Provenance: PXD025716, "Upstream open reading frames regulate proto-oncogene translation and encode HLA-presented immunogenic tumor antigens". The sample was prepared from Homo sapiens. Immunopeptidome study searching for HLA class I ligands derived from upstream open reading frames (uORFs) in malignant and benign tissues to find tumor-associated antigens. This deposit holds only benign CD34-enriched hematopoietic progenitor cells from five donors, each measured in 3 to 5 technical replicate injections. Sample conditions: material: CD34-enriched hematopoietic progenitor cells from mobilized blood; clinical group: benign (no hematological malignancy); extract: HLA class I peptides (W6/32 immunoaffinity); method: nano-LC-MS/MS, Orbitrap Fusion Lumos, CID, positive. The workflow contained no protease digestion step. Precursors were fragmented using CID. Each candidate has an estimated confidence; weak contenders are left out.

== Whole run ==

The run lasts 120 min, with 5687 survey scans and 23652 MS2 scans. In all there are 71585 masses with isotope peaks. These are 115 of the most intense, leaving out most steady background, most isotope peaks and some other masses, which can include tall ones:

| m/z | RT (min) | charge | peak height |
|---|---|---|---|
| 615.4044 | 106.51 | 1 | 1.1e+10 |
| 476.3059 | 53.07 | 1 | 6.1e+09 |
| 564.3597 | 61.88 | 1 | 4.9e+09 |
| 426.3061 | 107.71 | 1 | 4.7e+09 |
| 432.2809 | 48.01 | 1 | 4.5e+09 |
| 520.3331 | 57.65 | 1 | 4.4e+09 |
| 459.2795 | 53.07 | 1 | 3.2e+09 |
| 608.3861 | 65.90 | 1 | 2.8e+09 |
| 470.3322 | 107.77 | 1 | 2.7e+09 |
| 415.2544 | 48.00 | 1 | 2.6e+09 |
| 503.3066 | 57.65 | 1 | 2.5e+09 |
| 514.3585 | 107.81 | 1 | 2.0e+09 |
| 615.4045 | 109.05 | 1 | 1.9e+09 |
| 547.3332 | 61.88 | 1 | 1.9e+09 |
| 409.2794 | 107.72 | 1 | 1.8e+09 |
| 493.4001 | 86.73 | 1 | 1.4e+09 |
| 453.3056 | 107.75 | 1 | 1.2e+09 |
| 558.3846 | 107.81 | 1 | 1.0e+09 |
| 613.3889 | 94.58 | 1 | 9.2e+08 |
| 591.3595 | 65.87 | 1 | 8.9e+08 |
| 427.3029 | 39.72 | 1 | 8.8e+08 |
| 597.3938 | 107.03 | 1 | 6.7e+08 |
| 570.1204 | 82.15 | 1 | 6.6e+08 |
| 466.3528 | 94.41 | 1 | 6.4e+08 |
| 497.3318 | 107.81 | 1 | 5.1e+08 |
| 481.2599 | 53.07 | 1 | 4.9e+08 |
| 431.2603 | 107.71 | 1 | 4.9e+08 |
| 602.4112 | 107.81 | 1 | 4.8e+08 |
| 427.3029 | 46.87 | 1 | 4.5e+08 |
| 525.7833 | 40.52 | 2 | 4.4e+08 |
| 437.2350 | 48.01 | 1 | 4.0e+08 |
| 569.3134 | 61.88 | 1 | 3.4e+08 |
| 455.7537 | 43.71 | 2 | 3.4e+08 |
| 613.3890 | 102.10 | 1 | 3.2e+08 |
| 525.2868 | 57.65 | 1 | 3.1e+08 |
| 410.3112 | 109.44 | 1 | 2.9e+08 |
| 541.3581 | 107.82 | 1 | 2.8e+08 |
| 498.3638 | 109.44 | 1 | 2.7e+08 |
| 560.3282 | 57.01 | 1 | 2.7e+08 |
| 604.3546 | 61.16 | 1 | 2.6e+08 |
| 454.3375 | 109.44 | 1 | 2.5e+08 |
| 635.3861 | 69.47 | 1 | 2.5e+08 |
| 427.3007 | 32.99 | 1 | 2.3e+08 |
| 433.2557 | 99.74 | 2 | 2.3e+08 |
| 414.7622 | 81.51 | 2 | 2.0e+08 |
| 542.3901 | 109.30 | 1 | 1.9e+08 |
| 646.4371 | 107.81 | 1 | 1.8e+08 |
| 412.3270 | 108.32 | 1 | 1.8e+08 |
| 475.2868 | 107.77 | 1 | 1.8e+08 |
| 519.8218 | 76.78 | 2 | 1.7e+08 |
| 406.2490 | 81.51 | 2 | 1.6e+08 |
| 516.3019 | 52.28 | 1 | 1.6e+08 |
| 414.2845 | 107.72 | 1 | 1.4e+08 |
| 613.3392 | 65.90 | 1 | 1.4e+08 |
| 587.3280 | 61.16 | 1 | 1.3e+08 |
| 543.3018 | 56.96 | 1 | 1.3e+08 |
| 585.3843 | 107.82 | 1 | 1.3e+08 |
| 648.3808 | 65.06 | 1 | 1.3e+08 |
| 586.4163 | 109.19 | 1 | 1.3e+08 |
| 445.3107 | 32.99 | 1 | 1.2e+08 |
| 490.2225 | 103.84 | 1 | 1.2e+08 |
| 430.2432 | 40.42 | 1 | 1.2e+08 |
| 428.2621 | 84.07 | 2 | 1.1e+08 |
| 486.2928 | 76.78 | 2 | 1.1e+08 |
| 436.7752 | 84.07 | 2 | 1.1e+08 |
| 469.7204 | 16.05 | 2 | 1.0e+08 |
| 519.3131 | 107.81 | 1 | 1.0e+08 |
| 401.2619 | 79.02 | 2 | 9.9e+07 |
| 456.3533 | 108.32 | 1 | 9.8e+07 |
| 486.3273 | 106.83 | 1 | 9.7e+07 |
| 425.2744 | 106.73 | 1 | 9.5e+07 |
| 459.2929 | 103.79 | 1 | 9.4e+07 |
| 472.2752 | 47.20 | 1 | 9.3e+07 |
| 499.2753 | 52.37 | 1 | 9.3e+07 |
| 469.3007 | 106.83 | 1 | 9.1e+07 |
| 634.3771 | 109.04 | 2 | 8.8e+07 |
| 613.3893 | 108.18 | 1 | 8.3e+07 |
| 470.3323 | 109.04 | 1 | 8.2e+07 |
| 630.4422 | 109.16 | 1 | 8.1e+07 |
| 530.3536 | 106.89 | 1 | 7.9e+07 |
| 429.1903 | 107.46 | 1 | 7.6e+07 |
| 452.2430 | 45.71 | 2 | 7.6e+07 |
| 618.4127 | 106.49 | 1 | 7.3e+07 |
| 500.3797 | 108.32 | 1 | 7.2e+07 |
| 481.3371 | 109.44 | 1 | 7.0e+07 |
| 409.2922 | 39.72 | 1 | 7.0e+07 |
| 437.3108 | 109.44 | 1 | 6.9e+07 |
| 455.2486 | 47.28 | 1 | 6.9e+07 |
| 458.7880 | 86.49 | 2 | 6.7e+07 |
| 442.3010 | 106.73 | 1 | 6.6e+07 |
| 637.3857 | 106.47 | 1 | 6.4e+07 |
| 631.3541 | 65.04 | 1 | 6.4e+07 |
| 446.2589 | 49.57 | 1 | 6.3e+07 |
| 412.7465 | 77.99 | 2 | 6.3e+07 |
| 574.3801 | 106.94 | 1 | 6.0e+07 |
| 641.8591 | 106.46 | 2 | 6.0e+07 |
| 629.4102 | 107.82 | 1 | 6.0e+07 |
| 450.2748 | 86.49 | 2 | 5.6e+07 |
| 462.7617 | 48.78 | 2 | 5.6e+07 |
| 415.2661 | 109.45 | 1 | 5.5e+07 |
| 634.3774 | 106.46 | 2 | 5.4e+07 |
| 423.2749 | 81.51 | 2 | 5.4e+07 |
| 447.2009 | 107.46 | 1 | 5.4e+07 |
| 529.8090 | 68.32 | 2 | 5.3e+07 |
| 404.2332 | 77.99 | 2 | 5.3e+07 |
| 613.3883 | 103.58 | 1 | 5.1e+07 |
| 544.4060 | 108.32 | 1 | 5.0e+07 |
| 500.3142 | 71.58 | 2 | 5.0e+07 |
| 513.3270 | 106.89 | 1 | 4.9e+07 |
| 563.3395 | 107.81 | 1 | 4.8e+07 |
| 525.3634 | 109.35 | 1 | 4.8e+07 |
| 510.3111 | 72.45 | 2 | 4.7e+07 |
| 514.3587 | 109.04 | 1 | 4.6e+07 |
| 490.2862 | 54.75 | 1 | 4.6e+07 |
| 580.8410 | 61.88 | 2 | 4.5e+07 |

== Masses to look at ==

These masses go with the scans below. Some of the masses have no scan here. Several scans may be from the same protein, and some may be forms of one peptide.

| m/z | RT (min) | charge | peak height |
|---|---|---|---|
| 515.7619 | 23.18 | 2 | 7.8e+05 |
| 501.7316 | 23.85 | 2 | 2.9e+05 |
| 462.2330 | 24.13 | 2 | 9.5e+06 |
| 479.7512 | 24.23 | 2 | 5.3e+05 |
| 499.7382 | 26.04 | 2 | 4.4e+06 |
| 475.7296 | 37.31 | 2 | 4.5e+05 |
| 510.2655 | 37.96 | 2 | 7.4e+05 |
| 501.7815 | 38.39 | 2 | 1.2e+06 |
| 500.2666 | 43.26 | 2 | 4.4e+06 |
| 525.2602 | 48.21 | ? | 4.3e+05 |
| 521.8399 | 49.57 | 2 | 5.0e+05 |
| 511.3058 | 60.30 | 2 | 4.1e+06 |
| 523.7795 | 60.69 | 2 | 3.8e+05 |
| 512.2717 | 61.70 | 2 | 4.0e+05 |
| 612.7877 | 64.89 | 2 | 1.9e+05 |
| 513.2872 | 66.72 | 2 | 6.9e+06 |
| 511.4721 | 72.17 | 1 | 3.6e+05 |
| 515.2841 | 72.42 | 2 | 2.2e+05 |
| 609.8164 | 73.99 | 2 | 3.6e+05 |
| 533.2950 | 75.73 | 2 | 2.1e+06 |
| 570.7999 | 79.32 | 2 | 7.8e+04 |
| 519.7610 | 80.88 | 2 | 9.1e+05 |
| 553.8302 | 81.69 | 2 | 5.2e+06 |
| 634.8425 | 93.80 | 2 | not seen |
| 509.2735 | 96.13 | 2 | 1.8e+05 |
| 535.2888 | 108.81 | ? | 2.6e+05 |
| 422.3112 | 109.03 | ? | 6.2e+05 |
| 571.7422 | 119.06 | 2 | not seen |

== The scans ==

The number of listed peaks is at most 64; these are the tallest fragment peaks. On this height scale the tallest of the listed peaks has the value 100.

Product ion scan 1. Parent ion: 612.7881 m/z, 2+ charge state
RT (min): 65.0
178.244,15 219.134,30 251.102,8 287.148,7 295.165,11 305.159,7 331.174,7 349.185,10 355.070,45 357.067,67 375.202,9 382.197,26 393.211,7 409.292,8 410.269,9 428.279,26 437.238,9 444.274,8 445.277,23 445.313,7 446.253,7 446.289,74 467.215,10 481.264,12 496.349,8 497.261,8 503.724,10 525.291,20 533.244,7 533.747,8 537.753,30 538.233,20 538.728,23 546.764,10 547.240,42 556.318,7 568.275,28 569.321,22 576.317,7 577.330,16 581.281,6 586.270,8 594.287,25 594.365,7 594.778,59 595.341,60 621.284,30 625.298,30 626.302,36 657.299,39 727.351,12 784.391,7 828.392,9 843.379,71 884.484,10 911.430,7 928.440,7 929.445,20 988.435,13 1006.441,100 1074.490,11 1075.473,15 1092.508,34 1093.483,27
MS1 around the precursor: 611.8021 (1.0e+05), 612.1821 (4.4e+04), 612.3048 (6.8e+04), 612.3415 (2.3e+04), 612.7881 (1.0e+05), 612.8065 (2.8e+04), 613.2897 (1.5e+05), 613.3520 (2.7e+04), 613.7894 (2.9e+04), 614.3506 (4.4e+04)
Labelled peaks: {"219.134": "y2 +SL", "382.197": "y3 +Y", "568.275": "y4 +W", "657.299": "b5", "843.379": "b6 +W", "1006.441": "b7 +Y", "503.724": "b7++", "1093.483": "b8 +S", "547.240": "b8++", "988.435": "b7-H2O", "538.233": "b8-H2O++", "538.728": "b8-NH3++"}
Matches:
  EHLNYWYSL, 98%

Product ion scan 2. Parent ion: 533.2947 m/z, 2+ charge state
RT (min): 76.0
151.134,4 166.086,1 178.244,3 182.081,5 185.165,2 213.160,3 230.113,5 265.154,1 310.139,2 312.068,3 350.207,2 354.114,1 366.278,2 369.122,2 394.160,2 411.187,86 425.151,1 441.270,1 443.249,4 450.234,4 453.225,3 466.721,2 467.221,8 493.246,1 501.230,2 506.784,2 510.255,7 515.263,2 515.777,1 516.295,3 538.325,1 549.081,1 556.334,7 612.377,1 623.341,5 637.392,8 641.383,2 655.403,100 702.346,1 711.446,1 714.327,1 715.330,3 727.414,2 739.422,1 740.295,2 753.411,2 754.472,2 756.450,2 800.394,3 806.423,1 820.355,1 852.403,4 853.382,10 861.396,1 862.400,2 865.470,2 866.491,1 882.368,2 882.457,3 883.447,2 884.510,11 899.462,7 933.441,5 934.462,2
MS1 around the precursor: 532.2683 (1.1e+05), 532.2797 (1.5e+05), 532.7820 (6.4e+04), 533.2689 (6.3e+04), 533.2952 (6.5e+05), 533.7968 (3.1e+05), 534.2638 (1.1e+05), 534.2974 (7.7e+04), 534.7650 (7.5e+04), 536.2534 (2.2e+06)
Labelled peaks: {"182.081": "y1 +Y", "310.139": "y2 +Q", "411.187": "y3 +T", "510.255": "y4 +V", "623.341": "y5 +L", "865.470": "y7 +LE", "443.249": "b4", "556.334": "b5 +L", "655.403": "b6 +V", "756.450": "b7 +T", "884.510": "b8 +Q", "394.160": "y3-NH3", "538.325": "b5-H2O", "637.392": "b6-H2O", "866.491": "b8-H2O", "185.165": "internal-VL-CO", "213.160": "internal-VL", "230.113": "internal-TQ"}
Matches:
  TVLELVTQY, 99%

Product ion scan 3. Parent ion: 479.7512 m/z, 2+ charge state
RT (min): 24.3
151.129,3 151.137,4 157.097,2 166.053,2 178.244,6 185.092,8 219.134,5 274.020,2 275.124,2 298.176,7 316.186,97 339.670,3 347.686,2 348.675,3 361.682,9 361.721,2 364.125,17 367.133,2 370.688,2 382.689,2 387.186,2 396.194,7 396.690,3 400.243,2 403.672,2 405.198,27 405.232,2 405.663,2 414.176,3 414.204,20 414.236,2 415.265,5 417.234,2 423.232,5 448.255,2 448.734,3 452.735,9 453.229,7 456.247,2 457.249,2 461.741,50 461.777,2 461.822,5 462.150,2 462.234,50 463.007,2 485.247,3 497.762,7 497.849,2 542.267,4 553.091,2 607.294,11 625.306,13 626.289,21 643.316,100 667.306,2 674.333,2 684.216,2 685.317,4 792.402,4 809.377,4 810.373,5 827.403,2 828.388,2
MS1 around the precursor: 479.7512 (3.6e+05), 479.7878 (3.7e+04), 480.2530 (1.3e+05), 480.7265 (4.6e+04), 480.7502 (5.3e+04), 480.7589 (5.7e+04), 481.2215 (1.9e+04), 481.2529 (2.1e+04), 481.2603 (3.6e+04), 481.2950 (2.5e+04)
Labelled peaks: {"219.134": "y2 +SL", "316.186": "y3 +P", "417.234": "y4 +T", "674.333": "y7 +EAG", "485.247": "b4", "542.267": "b5 +G", "643.316": "b6 +T", "370.688": "b7++ +P", "827.403": "b8 +S", "298.176": "y3-H2O", "456.247": "y5-H2O", "625.306": "b6-H2O", "626.289": "b6-NH3", "361.682": "b7-H2O++", "810.373": "b8-NH3", "405.198": "b8-H2O++", "457.249": "a4", "157.097": "internal-PS-CO", "185.092": "internal-PS"}
Matches:
  QREAGTPSL, 99%

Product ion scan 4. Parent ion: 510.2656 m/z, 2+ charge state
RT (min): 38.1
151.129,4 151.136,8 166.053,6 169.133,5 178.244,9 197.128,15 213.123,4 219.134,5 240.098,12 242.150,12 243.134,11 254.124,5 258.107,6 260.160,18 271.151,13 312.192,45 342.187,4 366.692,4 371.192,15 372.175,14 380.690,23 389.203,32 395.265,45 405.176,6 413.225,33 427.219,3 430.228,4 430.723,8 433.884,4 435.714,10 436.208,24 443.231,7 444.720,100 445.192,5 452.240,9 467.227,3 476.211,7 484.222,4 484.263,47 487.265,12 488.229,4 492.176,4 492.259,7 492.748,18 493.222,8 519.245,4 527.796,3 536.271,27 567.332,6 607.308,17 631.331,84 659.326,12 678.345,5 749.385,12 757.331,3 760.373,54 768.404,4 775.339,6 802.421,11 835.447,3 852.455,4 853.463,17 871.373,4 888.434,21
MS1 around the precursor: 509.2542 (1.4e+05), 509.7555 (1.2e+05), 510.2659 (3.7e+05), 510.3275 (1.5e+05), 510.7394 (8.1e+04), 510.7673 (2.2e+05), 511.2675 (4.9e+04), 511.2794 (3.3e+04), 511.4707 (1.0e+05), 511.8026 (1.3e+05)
Labelled peaks: {"260.160": "y2 +QL", "389.203": "y3 +E", "536.271": "y4 +F", "607.308": "y5 +A", "678.345": "y6 +A", "749.385": "y7 +A", "271.151": "b2 +NR", "342.187": "b3 +A", "413.225": "b4 +A", "484.263": "b5 +A", "631.331": "b6 +F", "760.373": "b7 +E", "380.690": "b7++", "888.434": "b8 +Q", "444.720": "b8++", "242.150": "y2-H2O", "243.134": "y2-NH3", "371.192": "y3-H2O", "372.175": "y3-NH3", "519.245": "y4-NH3", "254.124": "b2-NH3", "435.714": "b8-H2O++", "436.208": "b8-NH3++", "240.098": "internal-EQ-H2O", "258.107": "internal-EQ", "405.176": "internal-FEQ", "476.211": "internal-AFEQ"}
Matches:
  NRAAAFEQL, 99%

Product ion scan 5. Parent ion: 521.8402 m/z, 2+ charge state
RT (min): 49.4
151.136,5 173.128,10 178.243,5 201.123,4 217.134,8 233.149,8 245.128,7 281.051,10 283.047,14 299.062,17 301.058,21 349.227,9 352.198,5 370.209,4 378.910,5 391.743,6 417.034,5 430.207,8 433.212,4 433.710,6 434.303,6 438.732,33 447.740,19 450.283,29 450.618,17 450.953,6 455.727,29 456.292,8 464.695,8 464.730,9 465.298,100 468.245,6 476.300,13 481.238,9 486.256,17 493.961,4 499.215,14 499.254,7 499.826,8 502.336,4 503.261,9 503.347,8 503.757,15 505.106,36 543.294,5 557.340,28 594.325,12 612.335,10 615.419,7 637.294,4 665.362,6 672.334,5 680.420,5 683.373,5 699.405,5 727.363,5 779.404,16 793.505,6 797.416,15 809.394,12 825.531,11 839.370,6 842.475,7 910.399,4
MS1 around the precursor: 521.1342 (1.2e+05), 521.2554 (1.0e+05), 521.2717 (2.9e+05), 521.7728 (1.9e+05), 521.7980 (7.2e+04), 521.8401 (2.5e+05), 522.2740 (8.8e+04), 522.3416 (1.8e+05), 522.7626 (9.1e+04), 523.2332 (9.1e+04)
Labelled peaks: {"233.149": "y2 +TL", "502.336": "y4 +RL", "615.419": "y5 +I", "201.123": "b2 +SL", "349.227": "b6++", "456.292": "b8++ +LT", "825.531": "y7-NH3", "680.420": "b6-NH3", "793.505": "b7-NH3", "173.128": "a2"}
Matches:
  SLARIRLTL, 90%
Looks chimeric with: FPNAIEHTL, 2+, precursor 521.27. Ions: b2 245.128, y3 370.209, b4 430.207, y4 499.254, b5 543.294, y5 612.335, b6 672.334, y6 683.373, y7 797.416, b7 809.394

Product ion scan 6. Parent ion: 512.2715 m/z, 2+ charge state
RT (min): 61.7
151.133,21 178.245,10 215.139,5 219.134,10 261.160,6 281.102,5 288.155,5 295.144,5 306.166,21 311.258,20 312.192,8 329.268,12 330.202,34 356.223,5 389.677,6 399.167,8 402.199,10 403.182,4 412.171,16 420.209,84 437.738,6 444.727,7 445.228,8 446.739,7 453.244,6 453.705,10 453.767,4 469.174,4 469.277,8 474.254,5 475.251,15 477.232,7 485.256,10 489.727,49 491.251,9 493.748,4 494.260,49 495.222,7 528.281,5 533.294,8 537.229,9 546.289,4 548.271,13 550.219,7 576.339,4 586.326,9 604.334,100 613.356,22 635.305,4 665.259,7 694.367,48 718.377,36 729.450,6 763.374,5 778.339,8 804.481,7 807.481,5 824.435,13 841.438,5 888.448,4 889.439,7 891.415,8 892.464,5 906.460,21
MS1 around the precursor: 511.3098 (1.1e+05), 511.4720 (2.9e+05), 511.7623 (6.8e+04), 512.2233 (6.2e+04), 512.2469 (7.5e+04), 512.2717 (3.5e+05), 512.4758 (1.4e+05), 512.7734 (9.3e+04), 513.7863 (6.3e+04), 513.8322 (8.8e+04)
Labelled peaks: {"219.134": "y2 +TV", "306.166": "y3 +S", "420.209": "y4 +N", "533.294": "y5 +I", "261.160": "b2 +FL", "491.251": "b4 +TE", "604.334": "b5 +I", "718.377": "b6 +N", "906.460": "b8 +ST", "288.155": "y3-H2O", "402.199": "y4-H2O", "403.182": "y4-NH3", "586.326": "b5-H2O", "888.448": "b8-H2O", "889.439": "b8-NH3", "576.339": "a5"}
Matches:
  FLTEINSTV, 99%

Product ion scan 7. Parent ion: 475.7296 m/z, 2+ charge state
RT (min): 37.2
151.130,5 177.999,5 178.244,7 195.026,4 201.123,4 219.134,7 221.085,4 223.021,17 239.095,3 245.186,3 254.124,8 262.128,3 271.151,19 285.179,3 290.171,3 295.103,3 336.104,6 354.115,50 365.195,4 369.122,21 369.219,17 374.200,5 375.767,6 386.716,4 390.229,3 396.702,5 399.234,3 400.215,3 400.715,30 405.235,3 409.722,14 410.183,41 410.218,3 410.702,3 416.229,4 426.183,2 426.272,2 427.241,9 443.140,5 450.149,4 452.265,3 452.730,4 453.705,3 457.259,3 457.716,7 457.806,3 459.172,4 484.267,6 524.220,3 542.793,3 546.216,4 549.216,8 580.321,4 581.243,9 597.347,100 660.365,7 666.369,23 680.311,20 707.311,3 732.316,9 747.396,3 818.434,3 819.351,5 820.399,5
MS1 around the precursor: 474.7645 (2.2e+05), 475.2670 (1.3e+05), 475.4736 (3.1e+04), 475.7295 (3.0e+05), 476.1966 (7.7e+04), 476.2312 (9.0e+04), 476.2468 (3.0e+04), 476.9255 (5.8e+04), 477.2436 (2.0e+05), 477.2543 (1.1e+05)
Labelled peaks: {"219.134": "y2 +SI", "524.220": "y5 +MAC", "581.243": "y6 +G", "680.311": "y7 +V", "271.151": "b2 +RN", "427.241": "b4 +VG", "410.183": "b8++", "201.123": "y2-H2O", "254.124": "b2-NH3", "410.218": "b4-NH3"}
Matches:
  RNVGMACSI, 98%
Looks chimeric with: NQSDTSVSL, 2+, precursor 475.72. Ions: y4 405.235, b5 546.216, b7 732.316, b8 819.351

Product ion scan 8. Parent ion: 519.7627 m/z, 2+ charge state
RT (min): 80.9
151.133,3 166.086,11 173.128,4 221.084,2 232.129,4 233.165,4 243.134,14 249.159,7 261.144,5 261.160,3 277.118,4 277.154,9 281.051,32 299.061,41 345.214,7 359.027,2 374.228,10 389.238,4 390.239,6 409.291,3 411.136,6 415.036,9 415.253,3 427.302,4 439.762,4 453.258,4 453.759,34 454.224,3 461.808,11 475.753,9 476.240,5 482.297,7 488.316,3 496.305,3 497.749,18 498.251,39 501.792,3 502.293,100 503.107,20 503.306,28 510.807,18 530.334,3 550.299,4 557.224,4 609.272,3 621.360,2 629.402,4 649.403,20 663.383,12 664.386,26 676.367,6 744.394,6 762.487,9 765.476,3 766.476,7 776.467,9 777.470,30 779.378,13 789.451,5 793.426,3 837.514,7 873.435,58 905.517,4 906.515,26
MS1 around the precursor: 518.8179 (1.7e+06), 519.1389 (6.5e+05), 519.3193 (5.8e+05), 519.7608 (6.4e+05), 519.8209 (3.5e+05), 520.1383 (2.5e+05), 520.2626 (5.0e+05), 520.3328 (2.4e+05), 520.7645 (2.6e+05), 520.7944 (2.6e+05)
Labelled peaks: {"166.086": "y1 +F", "557.224": "y4 +DFE", "482.297": "b5", "744.394": "b7 +DF", "873.435": "b8 +E", "277.118": "y2-H2O"}
Matches:
  LPVATDFEF, 90%

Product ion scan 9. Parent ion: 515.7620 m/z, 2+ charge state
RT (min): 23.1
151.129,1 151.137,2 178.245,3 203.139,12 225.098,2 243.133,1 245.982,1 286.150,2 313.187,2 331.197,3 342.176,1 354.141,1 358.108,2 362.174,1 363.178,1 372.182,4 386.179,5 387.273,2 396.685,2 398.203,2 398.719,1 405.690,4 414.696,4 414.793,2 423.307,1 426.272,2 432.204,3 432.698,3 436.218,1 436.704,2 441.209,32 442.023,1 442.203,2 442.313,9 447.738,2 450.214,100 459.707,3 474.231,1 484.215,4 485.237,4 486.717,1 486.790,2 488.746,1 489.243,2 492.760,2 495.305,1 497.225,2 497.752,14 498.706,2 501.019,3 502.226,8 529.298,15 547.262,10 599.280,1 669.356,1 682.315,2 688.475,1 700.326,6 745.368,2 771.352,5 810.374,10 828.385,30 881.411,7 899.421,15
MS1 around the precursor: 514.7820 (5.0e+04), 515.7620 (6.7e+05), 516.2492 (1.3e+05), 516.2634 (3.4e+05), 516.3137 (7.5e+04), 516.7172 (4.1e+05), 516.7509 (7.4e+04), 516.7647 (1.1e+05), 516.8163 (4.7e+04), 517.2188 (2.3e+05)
Labelled peaks: {"203.139": "y2 +AL", "331.197": "y3 +Q", "529.298": "y5 +PT", "745.368": "y7 +SE", "286.150": "b2 +ER", "502.226": "b4 +SE", "599.280": "b5 +P", "700.326": "b6 +T", "828.385": "b7 +Q", "414.696": "b7++", "899.421": "b8 +A", "450.214": "b8++", "313.187": "y3-H2O", "484.215": "b4-H2O", "682.315": "b6-H2O", "810.374": "b7-H2O", "405.690": "b7-H2O++", "881.411": "b8-H2O", "441.209": "b8-H2O++", "474.231": "a4", "398.203": "internal-PTQA"}
Matches:
  ERSEPTQAL, 99%

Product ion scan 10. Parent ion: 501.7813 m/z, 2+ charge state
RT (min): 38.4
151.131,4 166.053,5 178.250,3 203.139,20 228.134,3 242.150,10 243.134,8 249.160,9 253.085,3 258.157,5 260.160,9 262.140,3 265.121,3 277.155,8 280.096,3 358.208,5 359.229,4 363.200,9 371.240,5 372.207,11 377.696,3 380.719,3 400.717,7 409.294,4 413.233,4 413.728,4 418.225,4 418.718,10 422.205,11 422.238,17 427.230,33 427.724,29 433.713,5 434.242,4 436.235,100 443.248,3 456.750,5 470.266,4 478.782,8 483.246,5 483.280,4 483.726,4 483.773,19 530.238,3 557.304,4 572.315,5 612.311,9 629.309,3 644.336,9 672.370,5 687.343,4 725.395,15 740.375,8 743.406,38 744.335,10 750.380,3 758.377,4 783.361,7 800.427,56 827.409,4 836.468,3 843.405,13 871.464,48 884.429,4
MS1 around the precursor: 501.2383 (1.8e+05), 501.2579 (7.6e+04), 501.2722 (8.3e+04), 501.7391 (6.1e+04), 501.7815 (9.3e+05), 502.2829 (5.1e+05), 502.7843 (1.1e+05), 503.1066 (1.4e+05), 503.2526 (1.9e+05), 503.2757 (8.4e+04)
Labelled peaks: {"260.160": "y2 +QL", "359.229": "y3 +V", "258.157": "b2 +TR", "371.240": "b3 +I", "557.304": "b5 +EG", "644.336": "b6 +S", "743.406": "b7 +V", "372.207": "b7++", "871.464": "b8 +Q", "436.235": "b8++", "242.150": "y2-H2O", "243.134": "y2-NH3", "725.395": "b7-H2O", "363.200": "b7-H2O++", "427.230": "b8-H2O++", "427.724": "b8-NH3++", "228.134": "internal-VQ"}
Matches:
  TRIEGSVQL, 99%

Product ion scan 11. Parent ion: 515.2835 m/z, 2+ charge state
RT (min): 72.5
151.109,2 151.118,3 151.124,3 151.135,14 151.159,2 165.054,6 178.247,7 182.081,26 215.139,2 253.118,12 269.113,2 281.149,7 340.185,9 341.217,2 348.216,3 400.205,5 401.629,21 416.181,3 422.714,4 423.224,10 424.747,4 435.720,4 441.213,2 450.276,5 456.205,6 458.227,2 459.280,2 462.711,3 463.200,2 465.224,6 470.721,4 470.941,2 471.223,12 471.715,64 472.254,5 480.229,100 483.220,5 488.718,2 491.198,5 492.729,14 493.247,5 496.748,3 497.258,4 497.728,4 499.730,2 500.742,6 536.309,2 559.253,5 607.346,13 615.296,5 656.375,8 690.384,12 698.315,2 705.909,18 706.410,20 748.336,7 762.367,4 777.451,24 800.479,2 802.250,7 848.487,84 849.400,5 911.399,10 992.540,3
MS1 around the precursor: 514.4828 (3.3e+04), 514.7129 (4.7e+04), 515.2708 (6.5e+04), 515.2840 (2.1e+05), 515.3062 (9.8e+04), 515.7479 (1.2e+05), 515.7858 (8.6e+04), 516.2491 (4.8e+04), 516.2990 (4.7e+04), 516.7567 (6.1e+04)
Labelled peaks: {"182.081": "y1 +Y", "253.118": "y2 +A", "423.224": "y4 +GL", "536.309": "y5 +L", "690.384": "y7 +PG", "340.185": "b3 +LPE", "607.346": "b6 +PGL", "777.451": "b8 +GL", "848.487": "b9 +A", "341.217": "internal-GLGL"}
Matches:
  LPEPGLGLAY, 99%

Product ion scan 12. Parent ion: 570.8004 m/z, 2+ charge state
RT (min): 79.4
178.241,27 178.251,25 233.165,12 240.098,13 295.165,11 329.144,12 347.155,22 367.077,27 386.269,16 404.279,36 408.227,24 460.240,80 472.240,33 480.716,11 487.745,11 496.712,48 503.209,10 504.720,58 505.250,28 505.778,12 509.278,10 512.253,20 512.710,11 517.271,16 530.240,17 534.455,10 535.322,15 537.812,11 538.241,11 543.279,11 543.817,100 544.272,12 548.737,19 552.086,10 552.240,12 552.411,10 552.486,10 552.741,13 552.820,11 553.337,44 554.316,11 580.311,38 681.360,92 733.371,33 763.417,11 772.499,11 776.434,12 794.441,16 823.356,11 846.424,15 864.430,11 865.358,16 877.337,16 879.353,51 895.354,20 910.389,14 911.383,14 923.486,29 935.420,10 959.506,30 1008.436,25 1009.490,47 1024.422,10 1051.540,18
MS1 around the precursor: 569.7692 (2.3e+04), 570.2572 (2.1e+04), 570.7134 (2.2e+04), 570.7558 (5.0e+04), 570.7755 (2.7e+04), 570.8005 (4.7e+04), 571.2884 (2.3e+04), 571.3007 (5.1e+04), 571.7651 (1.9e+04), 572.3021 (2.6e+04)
Labelled peaks: {"347.155": "y3 +EQA", "460.240": "y4 +L", "733.371": "y7 +TAT", "408.227": "b3 +FLF", "509.278": "b4 +T", "580.311": "b5 +A", "681.360": "b6 +T", "794.441": "b7 +L", "923.486": "b8 +E", "1051.540": "b9 +Q", "329.144": "y3-H2O", "543.279": "y5-H2O", "776.434": "b7-H2O", "233.165": "a2", "472.240": "internal-TLEQ"}
Matches:
  FLFTATLEQA, 99%

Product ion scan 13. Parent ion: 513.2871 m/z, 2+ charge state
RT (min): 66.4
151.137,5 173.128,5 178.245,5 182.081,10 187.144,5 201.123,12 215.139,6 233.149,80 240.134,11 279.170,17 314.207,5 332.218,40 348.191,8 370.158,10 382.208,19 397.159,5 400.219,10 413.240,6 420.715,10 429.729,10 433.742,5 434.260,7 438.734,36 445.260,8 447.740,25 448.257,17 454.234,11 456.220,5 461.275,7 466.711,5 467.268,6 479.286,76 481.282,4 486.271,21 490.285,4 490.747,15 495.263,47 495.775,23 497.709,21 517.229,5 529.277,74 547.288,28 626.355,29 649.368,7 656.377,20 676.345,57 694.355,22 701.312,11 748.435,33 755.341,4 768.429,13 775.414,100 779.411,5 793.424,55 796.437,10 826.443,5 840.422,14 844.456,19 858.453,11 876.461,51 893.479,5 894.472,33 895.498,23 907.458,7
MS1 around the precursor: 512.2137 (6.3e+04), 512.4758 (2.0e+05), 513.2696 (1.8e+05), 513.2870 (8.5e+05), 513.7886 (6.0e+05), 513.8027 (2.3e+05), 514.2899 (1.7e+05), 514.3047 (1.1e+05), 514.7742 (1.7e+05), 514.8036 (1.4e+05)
Labelled peaks: {"233.149": "y2 +TL", "332.218": "y3 +V", "479.286": "y4 +F", "626.355": "y5 +F", "768.429": "y7 +AA", "400.219": "b4", "547.288": "b5 +F", "694.355": "b6 +F", "793.424": "b7 +V", "894.472": "b8 +T", "447.740": "b8++", "215.139": "y2-H2O", "314.207": "y3-H2O", "461.275": "y4-H2O", "240.134": "b2-H2O", "382.208": "b4-H2O", "529.277": "b5-H2O", "676.345": "b6-H2O", "775.414": "b7-H2O", "876.461": "b8-H2O", "438.734": "b8-H2O++", "173.128": "internal-VT-CO", "201.123": "internal-VT", "348.191": "internal-FVT", "495.263": "internal-FFVT"}
Matches:
  EKAAFFVTL, 99%

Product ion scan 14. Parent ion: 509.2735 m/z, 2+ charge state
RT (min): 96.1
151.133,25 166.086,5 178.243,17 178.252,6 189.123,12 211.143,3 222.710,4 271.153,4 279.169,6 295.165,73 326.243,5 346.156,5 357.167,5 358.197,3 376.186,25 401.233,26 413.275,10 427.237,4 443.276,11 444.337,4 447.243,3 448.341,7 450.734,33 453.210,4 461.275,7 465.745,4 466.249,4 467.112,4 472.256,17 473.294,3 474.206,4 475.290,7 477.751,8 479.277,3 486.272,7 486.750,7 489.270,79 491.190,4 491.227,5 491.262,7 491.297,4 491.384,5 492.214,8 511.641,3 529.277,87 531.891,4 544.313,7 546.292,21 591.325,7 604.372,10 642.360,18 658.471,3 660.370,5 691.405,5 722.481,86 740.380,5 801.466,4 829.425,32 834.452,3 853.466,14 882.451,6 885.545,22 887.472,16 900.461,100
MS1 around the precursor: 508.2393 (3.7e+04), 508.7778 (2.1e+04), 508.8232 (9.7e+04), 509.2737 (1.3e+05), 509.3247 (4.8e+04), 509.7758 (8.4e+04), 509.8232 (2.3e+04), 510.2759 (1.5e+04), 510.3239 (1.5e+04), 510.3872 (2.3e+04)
Labelled peaks: {"189.123": "y2 +AV", "472.256": "y4 +PW", "529.277": "y5 +G", "642.360": "y6 +L", "376.186": "b3 +FLD", "489.270": "b4 +L", "546.292": "b5 +G", "829.425": "b7 +PW", "900.461": "b8 +A", "882.451": "b8-H2O", "461.275": "a4"}
Matches:
  FLDLGPWAV, 99%
Looks chimeric with: ILVSPLVYL, 2+, precursor 508.82. Ions: y2 295.165, b3 326.243, b4 413.275, y5 604.372, y6 691.405, b7 722.481, b8 885.545

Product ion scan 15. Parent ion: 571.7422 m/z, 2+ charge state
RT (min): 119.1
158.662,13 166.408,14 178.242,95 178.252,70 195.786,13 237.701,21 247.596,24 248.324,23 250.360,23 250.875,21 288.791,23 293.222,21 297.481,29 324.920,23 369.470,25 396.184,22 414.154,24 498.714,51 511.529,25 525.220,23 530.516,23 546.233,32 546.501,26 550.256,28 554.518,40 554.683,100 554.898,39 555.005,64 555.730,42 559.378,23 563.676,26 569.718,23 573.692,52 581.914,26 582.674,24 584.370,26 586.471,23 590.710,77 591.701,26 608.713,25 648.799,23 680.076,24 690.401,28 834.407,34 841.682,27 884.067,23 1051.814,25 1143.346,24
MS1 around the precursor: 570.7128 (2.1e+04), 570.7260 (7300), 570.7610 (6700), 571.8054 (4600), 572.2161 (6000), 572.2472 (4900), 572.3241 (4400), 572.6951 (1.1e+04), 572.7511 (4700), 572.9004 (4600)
Labelled peaks: none
Matches: no reliable match

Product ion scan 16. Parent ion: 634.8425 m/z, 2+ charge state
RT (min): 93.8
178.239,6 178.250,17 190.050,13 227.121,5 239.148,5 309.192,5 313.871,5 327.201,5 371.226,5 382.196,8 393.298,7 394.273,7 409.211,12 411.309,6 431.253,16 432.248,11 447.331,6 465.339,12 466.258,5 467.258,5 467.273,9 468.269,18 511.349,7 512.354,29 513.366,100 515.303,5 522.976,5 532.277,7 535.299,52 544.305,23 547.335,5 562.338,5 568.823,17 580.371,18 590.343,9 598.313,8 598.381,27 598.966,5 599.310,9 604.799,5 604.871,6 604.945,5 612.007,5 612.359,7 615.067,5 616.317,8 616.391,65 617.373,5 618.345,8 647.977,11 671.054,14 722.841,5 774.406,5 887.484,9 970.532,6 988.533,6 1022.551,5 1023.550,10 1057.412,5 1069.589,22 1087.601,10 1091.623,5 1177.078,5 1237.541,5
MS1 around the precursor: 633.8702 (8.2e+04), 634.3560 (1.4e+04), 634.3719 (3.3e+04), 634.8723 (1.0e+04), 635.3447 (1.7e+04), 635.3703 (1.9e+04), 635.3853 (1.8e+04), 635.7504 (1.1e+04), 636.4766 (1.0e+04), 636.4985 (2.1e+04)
Labelled peaks: {"382.196": "y3 +TVY", "532.277": "b5", "774.406": "b7 +EL", "887.484": "b8 +L", "988.533": "b9 +T", "1087.601": "b10 +V", "970.532": "b9-H2O", "1069.589": "b10-H2O"}
Matches:
  SPYALELLTVY, 90%

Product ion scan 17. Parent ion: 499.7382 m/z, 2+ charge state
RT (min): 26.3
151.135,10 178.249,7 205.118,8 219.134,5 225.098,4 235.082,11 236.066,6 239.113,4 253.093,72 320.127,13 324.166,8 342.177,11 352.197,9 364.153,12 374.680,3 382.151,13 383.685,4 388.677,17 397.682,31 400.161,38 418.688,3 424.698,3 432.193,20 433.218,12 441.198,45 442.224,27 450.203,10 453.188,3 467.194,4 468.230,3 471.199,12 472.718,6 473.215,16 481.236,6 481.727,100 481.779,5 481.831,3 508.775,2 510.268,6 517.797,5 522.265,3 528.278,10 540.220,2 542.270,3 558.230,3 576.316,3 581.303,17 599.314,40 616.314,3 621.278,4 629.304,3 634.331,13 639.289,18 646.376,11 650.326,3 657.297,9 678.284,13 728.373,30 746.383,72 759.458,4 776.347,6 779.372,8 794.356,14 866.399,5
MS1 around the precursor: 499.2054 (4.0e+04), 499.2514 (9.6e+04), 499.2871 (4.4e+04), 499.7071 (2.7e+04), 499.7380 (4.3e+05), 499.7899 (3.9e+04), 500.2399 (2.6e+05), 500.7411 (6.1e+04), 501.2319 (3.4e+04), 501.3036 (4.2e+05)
Labelled peaks: {"205.118": "y2 +SV", "342.177": "y3 +H", "528.278": "y5 +SV", "599.314": "y6 +A", "746.383": "y7 +F", "442.224": "y8++ +H", "253.093": "b2 +DH", "400.161": "b3 +F", "471.199": "b4 +A", "558.230": "b5 +S", "657.297": "b6 +V", "794.356": "b7 +H", "397.682": "b7++", "441.198": "b8++ +S", "324.166": "y3-H2O", "510.268": "y5-H2O", "581.303": "y6-H2O", "728.373": "y7-H2O", "433.218": "y8-H2O++", "235.082": "b2-H2O", "382.151": "b3-H2O", "453.188": "b4-H2O", "540.220": "b5-H2O", "639.289": "b6-H2O", "776.347": "b7-H2O", "388.677": "b7-H2O++", "432.193": "b8-H2O++", "225.098": "a2", "629.304": "a6"}
Matches:
  DHFASVHSV, 99%

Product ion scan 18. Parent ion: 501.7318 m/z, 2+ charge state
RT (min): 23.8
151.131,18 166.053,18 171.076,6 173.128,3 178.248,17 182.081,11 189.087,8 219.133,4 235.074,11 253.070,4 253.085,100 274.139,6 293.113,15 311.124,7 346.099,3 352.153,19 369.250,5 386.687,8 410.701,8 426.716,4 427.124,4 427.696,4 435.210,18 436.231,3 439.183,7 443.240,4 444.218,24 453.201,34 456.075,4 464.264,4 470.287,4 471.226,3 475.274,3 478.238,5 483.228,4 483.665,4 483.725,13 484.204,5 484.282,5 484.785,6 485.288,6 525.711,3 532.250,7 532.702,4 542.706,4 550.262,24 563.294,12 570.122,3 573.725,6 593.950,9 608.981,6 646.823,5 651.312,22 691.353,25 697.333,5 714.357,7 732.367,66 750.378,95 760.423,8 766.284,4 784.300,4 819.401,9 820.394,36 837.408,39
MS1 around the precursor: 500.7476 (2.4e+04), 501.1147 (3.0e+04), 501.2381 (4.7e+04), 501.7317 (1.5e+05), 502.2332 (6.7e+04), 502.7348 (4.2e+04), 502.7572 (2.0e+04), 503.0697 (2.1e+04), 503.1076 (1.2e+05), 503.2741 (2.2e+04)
Labelled peaks: {"166.053": "y1 +M[Oxidation]", "253.085": "y2 +S", "352.153": "y3 +V", "453.201": "y4 +T", "444.218": "y8++", "550.262": "b5", "651.312": "b6 +T", "750.378": "b7 +V", "837.408": "b8 +S", "189.087": "y2-CH4SO", "235.074": "y2-H2O", "386.687": "y7-H2O++", "435.210": "y8-H2O++", "532.250": "b5-H2O", "732.367": "b7-H2O", "819.401": "b8-H2O"}
Matches:
  DPHTVTVSM[Oxidation], 99%

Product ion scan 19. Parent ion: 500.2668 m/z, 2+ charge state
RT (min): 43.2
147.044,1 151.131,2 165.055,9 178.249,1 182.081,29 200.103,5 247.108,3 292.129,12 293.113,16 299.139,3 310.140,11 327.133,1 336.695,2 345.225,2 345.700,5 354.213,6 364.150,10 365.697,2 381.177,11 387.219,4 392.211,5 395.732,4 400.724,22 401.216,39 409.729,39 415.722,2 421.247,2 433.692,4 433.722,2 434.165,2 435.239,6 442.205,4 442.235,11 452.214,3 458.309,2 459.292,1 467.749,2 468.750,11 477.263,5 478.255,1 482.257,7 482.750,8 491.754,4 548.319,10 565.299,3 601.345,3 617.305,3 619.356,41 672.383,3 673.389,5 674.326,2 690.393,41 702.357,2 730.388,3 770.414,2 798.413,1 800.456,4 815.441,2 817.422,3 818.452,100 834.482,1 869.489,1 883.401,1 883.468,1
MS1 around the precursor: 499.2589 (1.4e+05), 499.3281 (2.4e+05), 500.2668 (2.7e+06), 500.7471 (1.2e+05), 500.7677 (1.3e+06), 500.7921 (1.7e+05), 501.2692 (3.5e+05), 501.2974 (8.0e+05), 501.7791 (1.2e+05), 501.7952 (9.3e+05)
Labelled peaks: {"182.081": "y1 +Y", "310.140": "y2 +Q", "381.177": "y3 +A", "452.214": "y4 +A", "565.299": "y5 +L", "702.357": "y6 +H", "815.441": "y7 +L", "435.239": "b4", "548.319": "b5 +L", "619.356": "b6 +A", "690.393": "b7 +A", "345.700": "b7++", "818.452": "b8 +Q", "409.729": "b8++", "292.129": "y2-H2O", "293.113": "y2-NH3", "364.150": "y3-NH3", "798.413": "y7-NH3", "601.345": "b6-H2O", "672.383": "b7-H2O", "336.695": "b7-H2O++", "400.724": "b8-H2O++", "401.216": "b8-NH3++", "491.754": "parent-NH3++", "200.103": "internal-AQ"}
Matches:
  SPLHLAAQY, 99%

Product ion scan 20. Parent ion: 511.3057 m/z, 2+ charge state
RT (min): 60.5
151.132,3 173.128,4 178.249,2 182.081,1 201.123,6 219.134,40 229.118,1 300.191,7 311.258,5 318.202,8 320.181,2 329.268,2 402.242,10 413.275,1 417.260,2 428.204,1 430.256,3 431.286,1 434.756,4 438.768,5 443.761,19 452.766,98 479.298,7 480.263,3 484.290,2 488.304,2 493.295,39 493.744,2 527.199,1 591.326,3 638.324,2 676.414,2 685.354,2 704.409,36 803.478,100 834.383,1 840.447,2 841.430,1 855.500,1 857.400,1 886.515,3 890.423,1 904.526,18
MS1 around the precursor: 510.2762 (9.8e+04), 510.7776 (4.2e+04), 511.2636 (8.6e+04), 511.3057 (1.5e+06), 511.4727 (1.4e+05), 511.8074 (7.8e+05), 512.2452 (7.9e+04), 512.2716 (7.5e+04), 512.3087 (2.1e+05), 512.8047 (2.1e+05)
Labelled peaks: {"219.134": "y2 +TV", "318.202": "y3 +V", "431.286": "y4 +I", "417.260": "b3 +RLF", "591.326": "b5 +SS", "704.409": "b6 +I", "803.478": "b7 +V", "402.242": "b7++", "904.526": "b8 +T", "452.766": "b8++", "201.123": "y2-H2O", "300.191": "y3-H2O", "413.275": "y4-H2O", "886.515": "b8-H2O", "443.761": "b8-H2O++", "676.414": "a6"}
Matches:
  RLFSSIVTV, 99%

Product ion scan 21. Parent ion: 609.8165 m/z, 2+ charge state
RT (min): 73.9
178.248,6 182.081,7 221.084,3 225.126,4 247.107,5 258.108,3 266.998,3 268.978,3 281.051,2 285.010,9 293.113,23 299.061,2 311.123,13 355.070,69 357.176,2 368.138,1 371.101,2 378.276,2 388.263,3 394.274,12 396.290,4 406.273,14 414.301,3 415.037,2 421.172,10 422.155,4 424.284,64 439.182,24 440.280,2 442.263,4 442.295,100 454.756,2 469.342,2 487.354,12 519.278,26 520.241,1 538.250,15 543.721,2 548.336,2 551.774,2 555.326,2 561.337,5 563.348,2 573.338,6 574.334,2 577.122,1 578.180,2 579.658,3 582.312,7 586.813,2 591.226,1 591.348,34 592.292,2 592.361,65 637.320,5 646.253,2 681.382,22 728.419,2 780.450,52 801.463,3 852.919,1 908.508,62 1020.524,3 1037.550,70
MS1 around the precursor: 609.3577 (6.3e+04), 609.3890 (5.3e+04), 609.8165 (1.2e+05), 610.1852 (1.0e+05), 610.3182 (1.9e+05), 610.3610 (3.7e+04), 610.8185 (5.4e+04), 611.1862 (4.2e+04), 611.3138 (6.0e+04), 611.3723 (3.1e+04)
Labelled peaks: {"182.081": "y1 +Y", "311.123": "y2 +E", "439.182": "y3 +Q", "538.250": "y4 +V", "637.320": "y5 +V", "582.312": "b5", "681.382": "b6 +V", "780.450": "b7 +V", "908.508": "b8 +Q", "1037.550": "b9 +E", "293.113": "y2-H2O", "421.172": "y3-H2O", "422.155": "y3-NH3", "520.241": "y4-H2O", "1020.524": "b9-NH3", "357.176": "internal-VQE"}
Matches:
  LPLEEVVQEY, 99%

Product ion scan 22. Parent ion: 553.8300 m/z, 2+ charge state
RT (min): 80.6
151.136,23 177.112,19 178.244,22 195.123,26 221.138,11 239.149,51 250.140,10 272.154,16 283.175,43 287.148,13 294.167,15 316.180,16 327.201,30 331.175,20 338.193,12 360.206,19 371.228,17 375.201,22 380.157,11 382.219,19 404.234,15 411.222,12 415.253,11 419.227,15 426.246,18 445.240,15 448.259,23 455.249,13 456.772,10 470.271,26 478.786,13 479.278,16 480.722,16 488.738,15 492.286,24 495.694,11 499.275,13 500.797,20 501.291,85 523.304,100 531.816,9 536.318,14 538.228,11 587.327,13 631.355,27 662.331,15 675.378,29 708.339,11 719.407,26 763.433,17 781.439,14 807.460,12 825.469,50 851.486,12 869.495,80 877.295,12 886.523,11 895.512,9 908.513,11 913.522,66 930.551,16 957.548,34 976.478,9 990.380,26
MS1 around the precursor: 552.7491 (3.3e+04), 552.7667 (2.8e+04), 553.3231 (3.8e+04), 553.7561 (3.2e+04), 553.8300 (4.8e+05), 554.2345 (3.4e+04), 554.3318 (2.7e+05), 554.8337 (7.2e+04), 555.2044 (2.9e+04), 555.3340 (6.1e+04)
Labelled peaks: none
Matches: no reliable match

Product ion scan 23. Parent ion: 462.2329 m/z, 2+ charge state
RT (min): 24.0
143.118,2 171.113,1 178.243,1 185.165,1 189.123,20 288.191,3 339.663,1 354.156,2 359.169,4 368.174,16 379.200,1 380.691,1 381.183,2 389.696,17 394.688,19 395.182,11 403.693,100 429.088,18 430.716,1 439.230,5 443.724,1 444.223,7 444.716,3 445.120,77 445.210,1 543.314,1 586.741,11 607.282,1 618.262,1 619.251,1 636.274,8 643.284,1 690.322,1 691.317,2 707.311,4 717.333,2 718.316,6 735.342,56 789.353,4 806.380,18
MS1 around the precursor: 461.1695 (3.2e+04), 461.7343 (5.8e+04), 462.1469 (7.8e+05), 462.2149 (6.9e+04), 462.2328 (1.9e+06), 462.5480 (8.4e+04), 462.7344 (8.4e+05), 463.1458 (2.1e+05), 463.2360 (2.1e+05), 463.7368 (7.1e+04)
Labelled peaks: {"189.123": "y2 +AV", "288.191": "y3 +V", "543.314": "y6 +PSA", "636.274": "b6", "735.342": "b7 +V", "368.174": "b7++", "806.380": "b8 +A", "403.693": "b8++", "171.113": "y2-H2O", "618.262": "b6-H2O", "619.251": "b6-NH3", "717.333": "b7-H2O", "718.316": "b7-NH3", "359.169": "b7-H2O++", "789.353": "b8-NH3", "394.688": "b8-H2O++", "395.182": "b8-NH3++"}
Matches:
  QHDPSAVAV, 99%

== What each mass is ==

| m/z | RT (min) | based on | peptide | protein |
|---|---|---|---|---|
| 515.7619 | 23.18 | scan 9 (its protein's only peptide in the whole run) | ERSEPTQAL | TXNL1 (rests on one peptide) |
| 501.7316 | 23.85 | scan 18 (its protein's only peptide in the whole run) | DPHTVTVSM[Oxidation] | BRD8 (rests on one peptide) |
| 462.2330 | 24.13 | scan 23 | QHDPSAVAV | NUP160 |
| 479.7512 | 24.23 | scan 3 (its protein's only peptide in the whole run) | QREAGTPSL | BCL9L (rests on one peptide) |
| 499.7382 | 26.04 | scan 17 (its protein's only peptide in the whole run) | DHFASVHSV | IFT25 (rests on one peptide) |
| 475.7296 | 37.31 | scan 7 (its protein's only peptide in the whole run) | RNVGMACSI | C3AR1 (rests on one peptide) |
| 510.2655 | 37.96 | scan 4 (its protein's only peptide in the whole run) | NRAAAFEQL | TOMM70 (rests on one peptide) |
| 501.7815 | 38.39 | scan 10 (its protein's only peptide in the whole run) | TRIEGSVQL | ZNF446 (rests on one peptide) |
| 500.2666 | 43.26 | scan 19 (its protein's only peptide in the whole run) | SPLHLAAQY | GABPB1 (or a close relative) (rests on one peptide) |
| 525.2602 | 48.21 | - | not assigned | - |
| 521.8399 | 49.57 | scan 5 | SLARIRLTL | NUP160 |
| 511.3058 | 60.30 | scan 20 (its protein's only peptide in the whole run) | RLFSSIVTV | DUS2 (rests on one peptide) |
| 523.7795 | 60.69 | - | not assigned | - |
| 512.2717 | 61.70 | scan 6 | FLTEINSTV | ZBED5 |
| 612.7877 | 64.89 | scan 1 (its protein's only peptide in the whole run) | EHLNYWYSL | ABCG1 (or a close relative) (rests on one peptide) |
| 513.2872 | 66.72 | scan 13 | EKAAFFVTL | CPT1A |
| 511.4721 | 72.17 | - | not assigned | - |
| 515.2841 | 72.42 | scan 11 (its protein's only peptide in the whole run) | LPEPGLGLAY | AMBRA1 (rests on one peptide) |
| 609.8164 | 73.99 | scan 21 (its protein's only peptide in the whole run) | LPLEEVVQEY | TRIM52 (rests on one peptide) |
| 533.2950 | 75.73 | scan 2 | TVLELVTQY | OAS2 (or a close relative) |
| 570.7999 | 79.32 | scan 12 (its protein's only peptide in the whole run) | FLFTATLEQA | PNKP (rests on one peptide) |
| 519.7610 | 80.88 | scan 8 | LPVATDFEF | FAM120B |
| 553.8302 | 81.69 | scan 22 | probably an ethoxylated polymer, in a series with steps of C2H4O | - |
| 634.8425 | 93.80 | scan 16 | SPYALELLTVY | OAS2 |
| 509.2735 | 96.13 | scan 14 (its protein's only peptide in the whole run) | FLDLGPWAV | RPTOR (rests on one peptide) |
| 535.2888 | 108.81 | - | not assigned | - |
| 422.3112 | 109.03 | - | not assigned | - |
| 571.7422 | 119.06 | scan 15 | not assigned | - |

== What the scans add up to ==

- Scans 2 and 16: 2 peptides of 2'-5'-oligoadenylate synthase 2 (OAS2, P29728). These scans cover residues 221-231 and 594-602 of its 719 residues. 1 of the peptides could also come from a close relative.
- Scans 5 and 23: 2 peptides of Nuclear pore complex protein Nup160 (NUP160, Q12769). These scans cover residues 1188-1196 and 1198-1206 of its 1436 residues.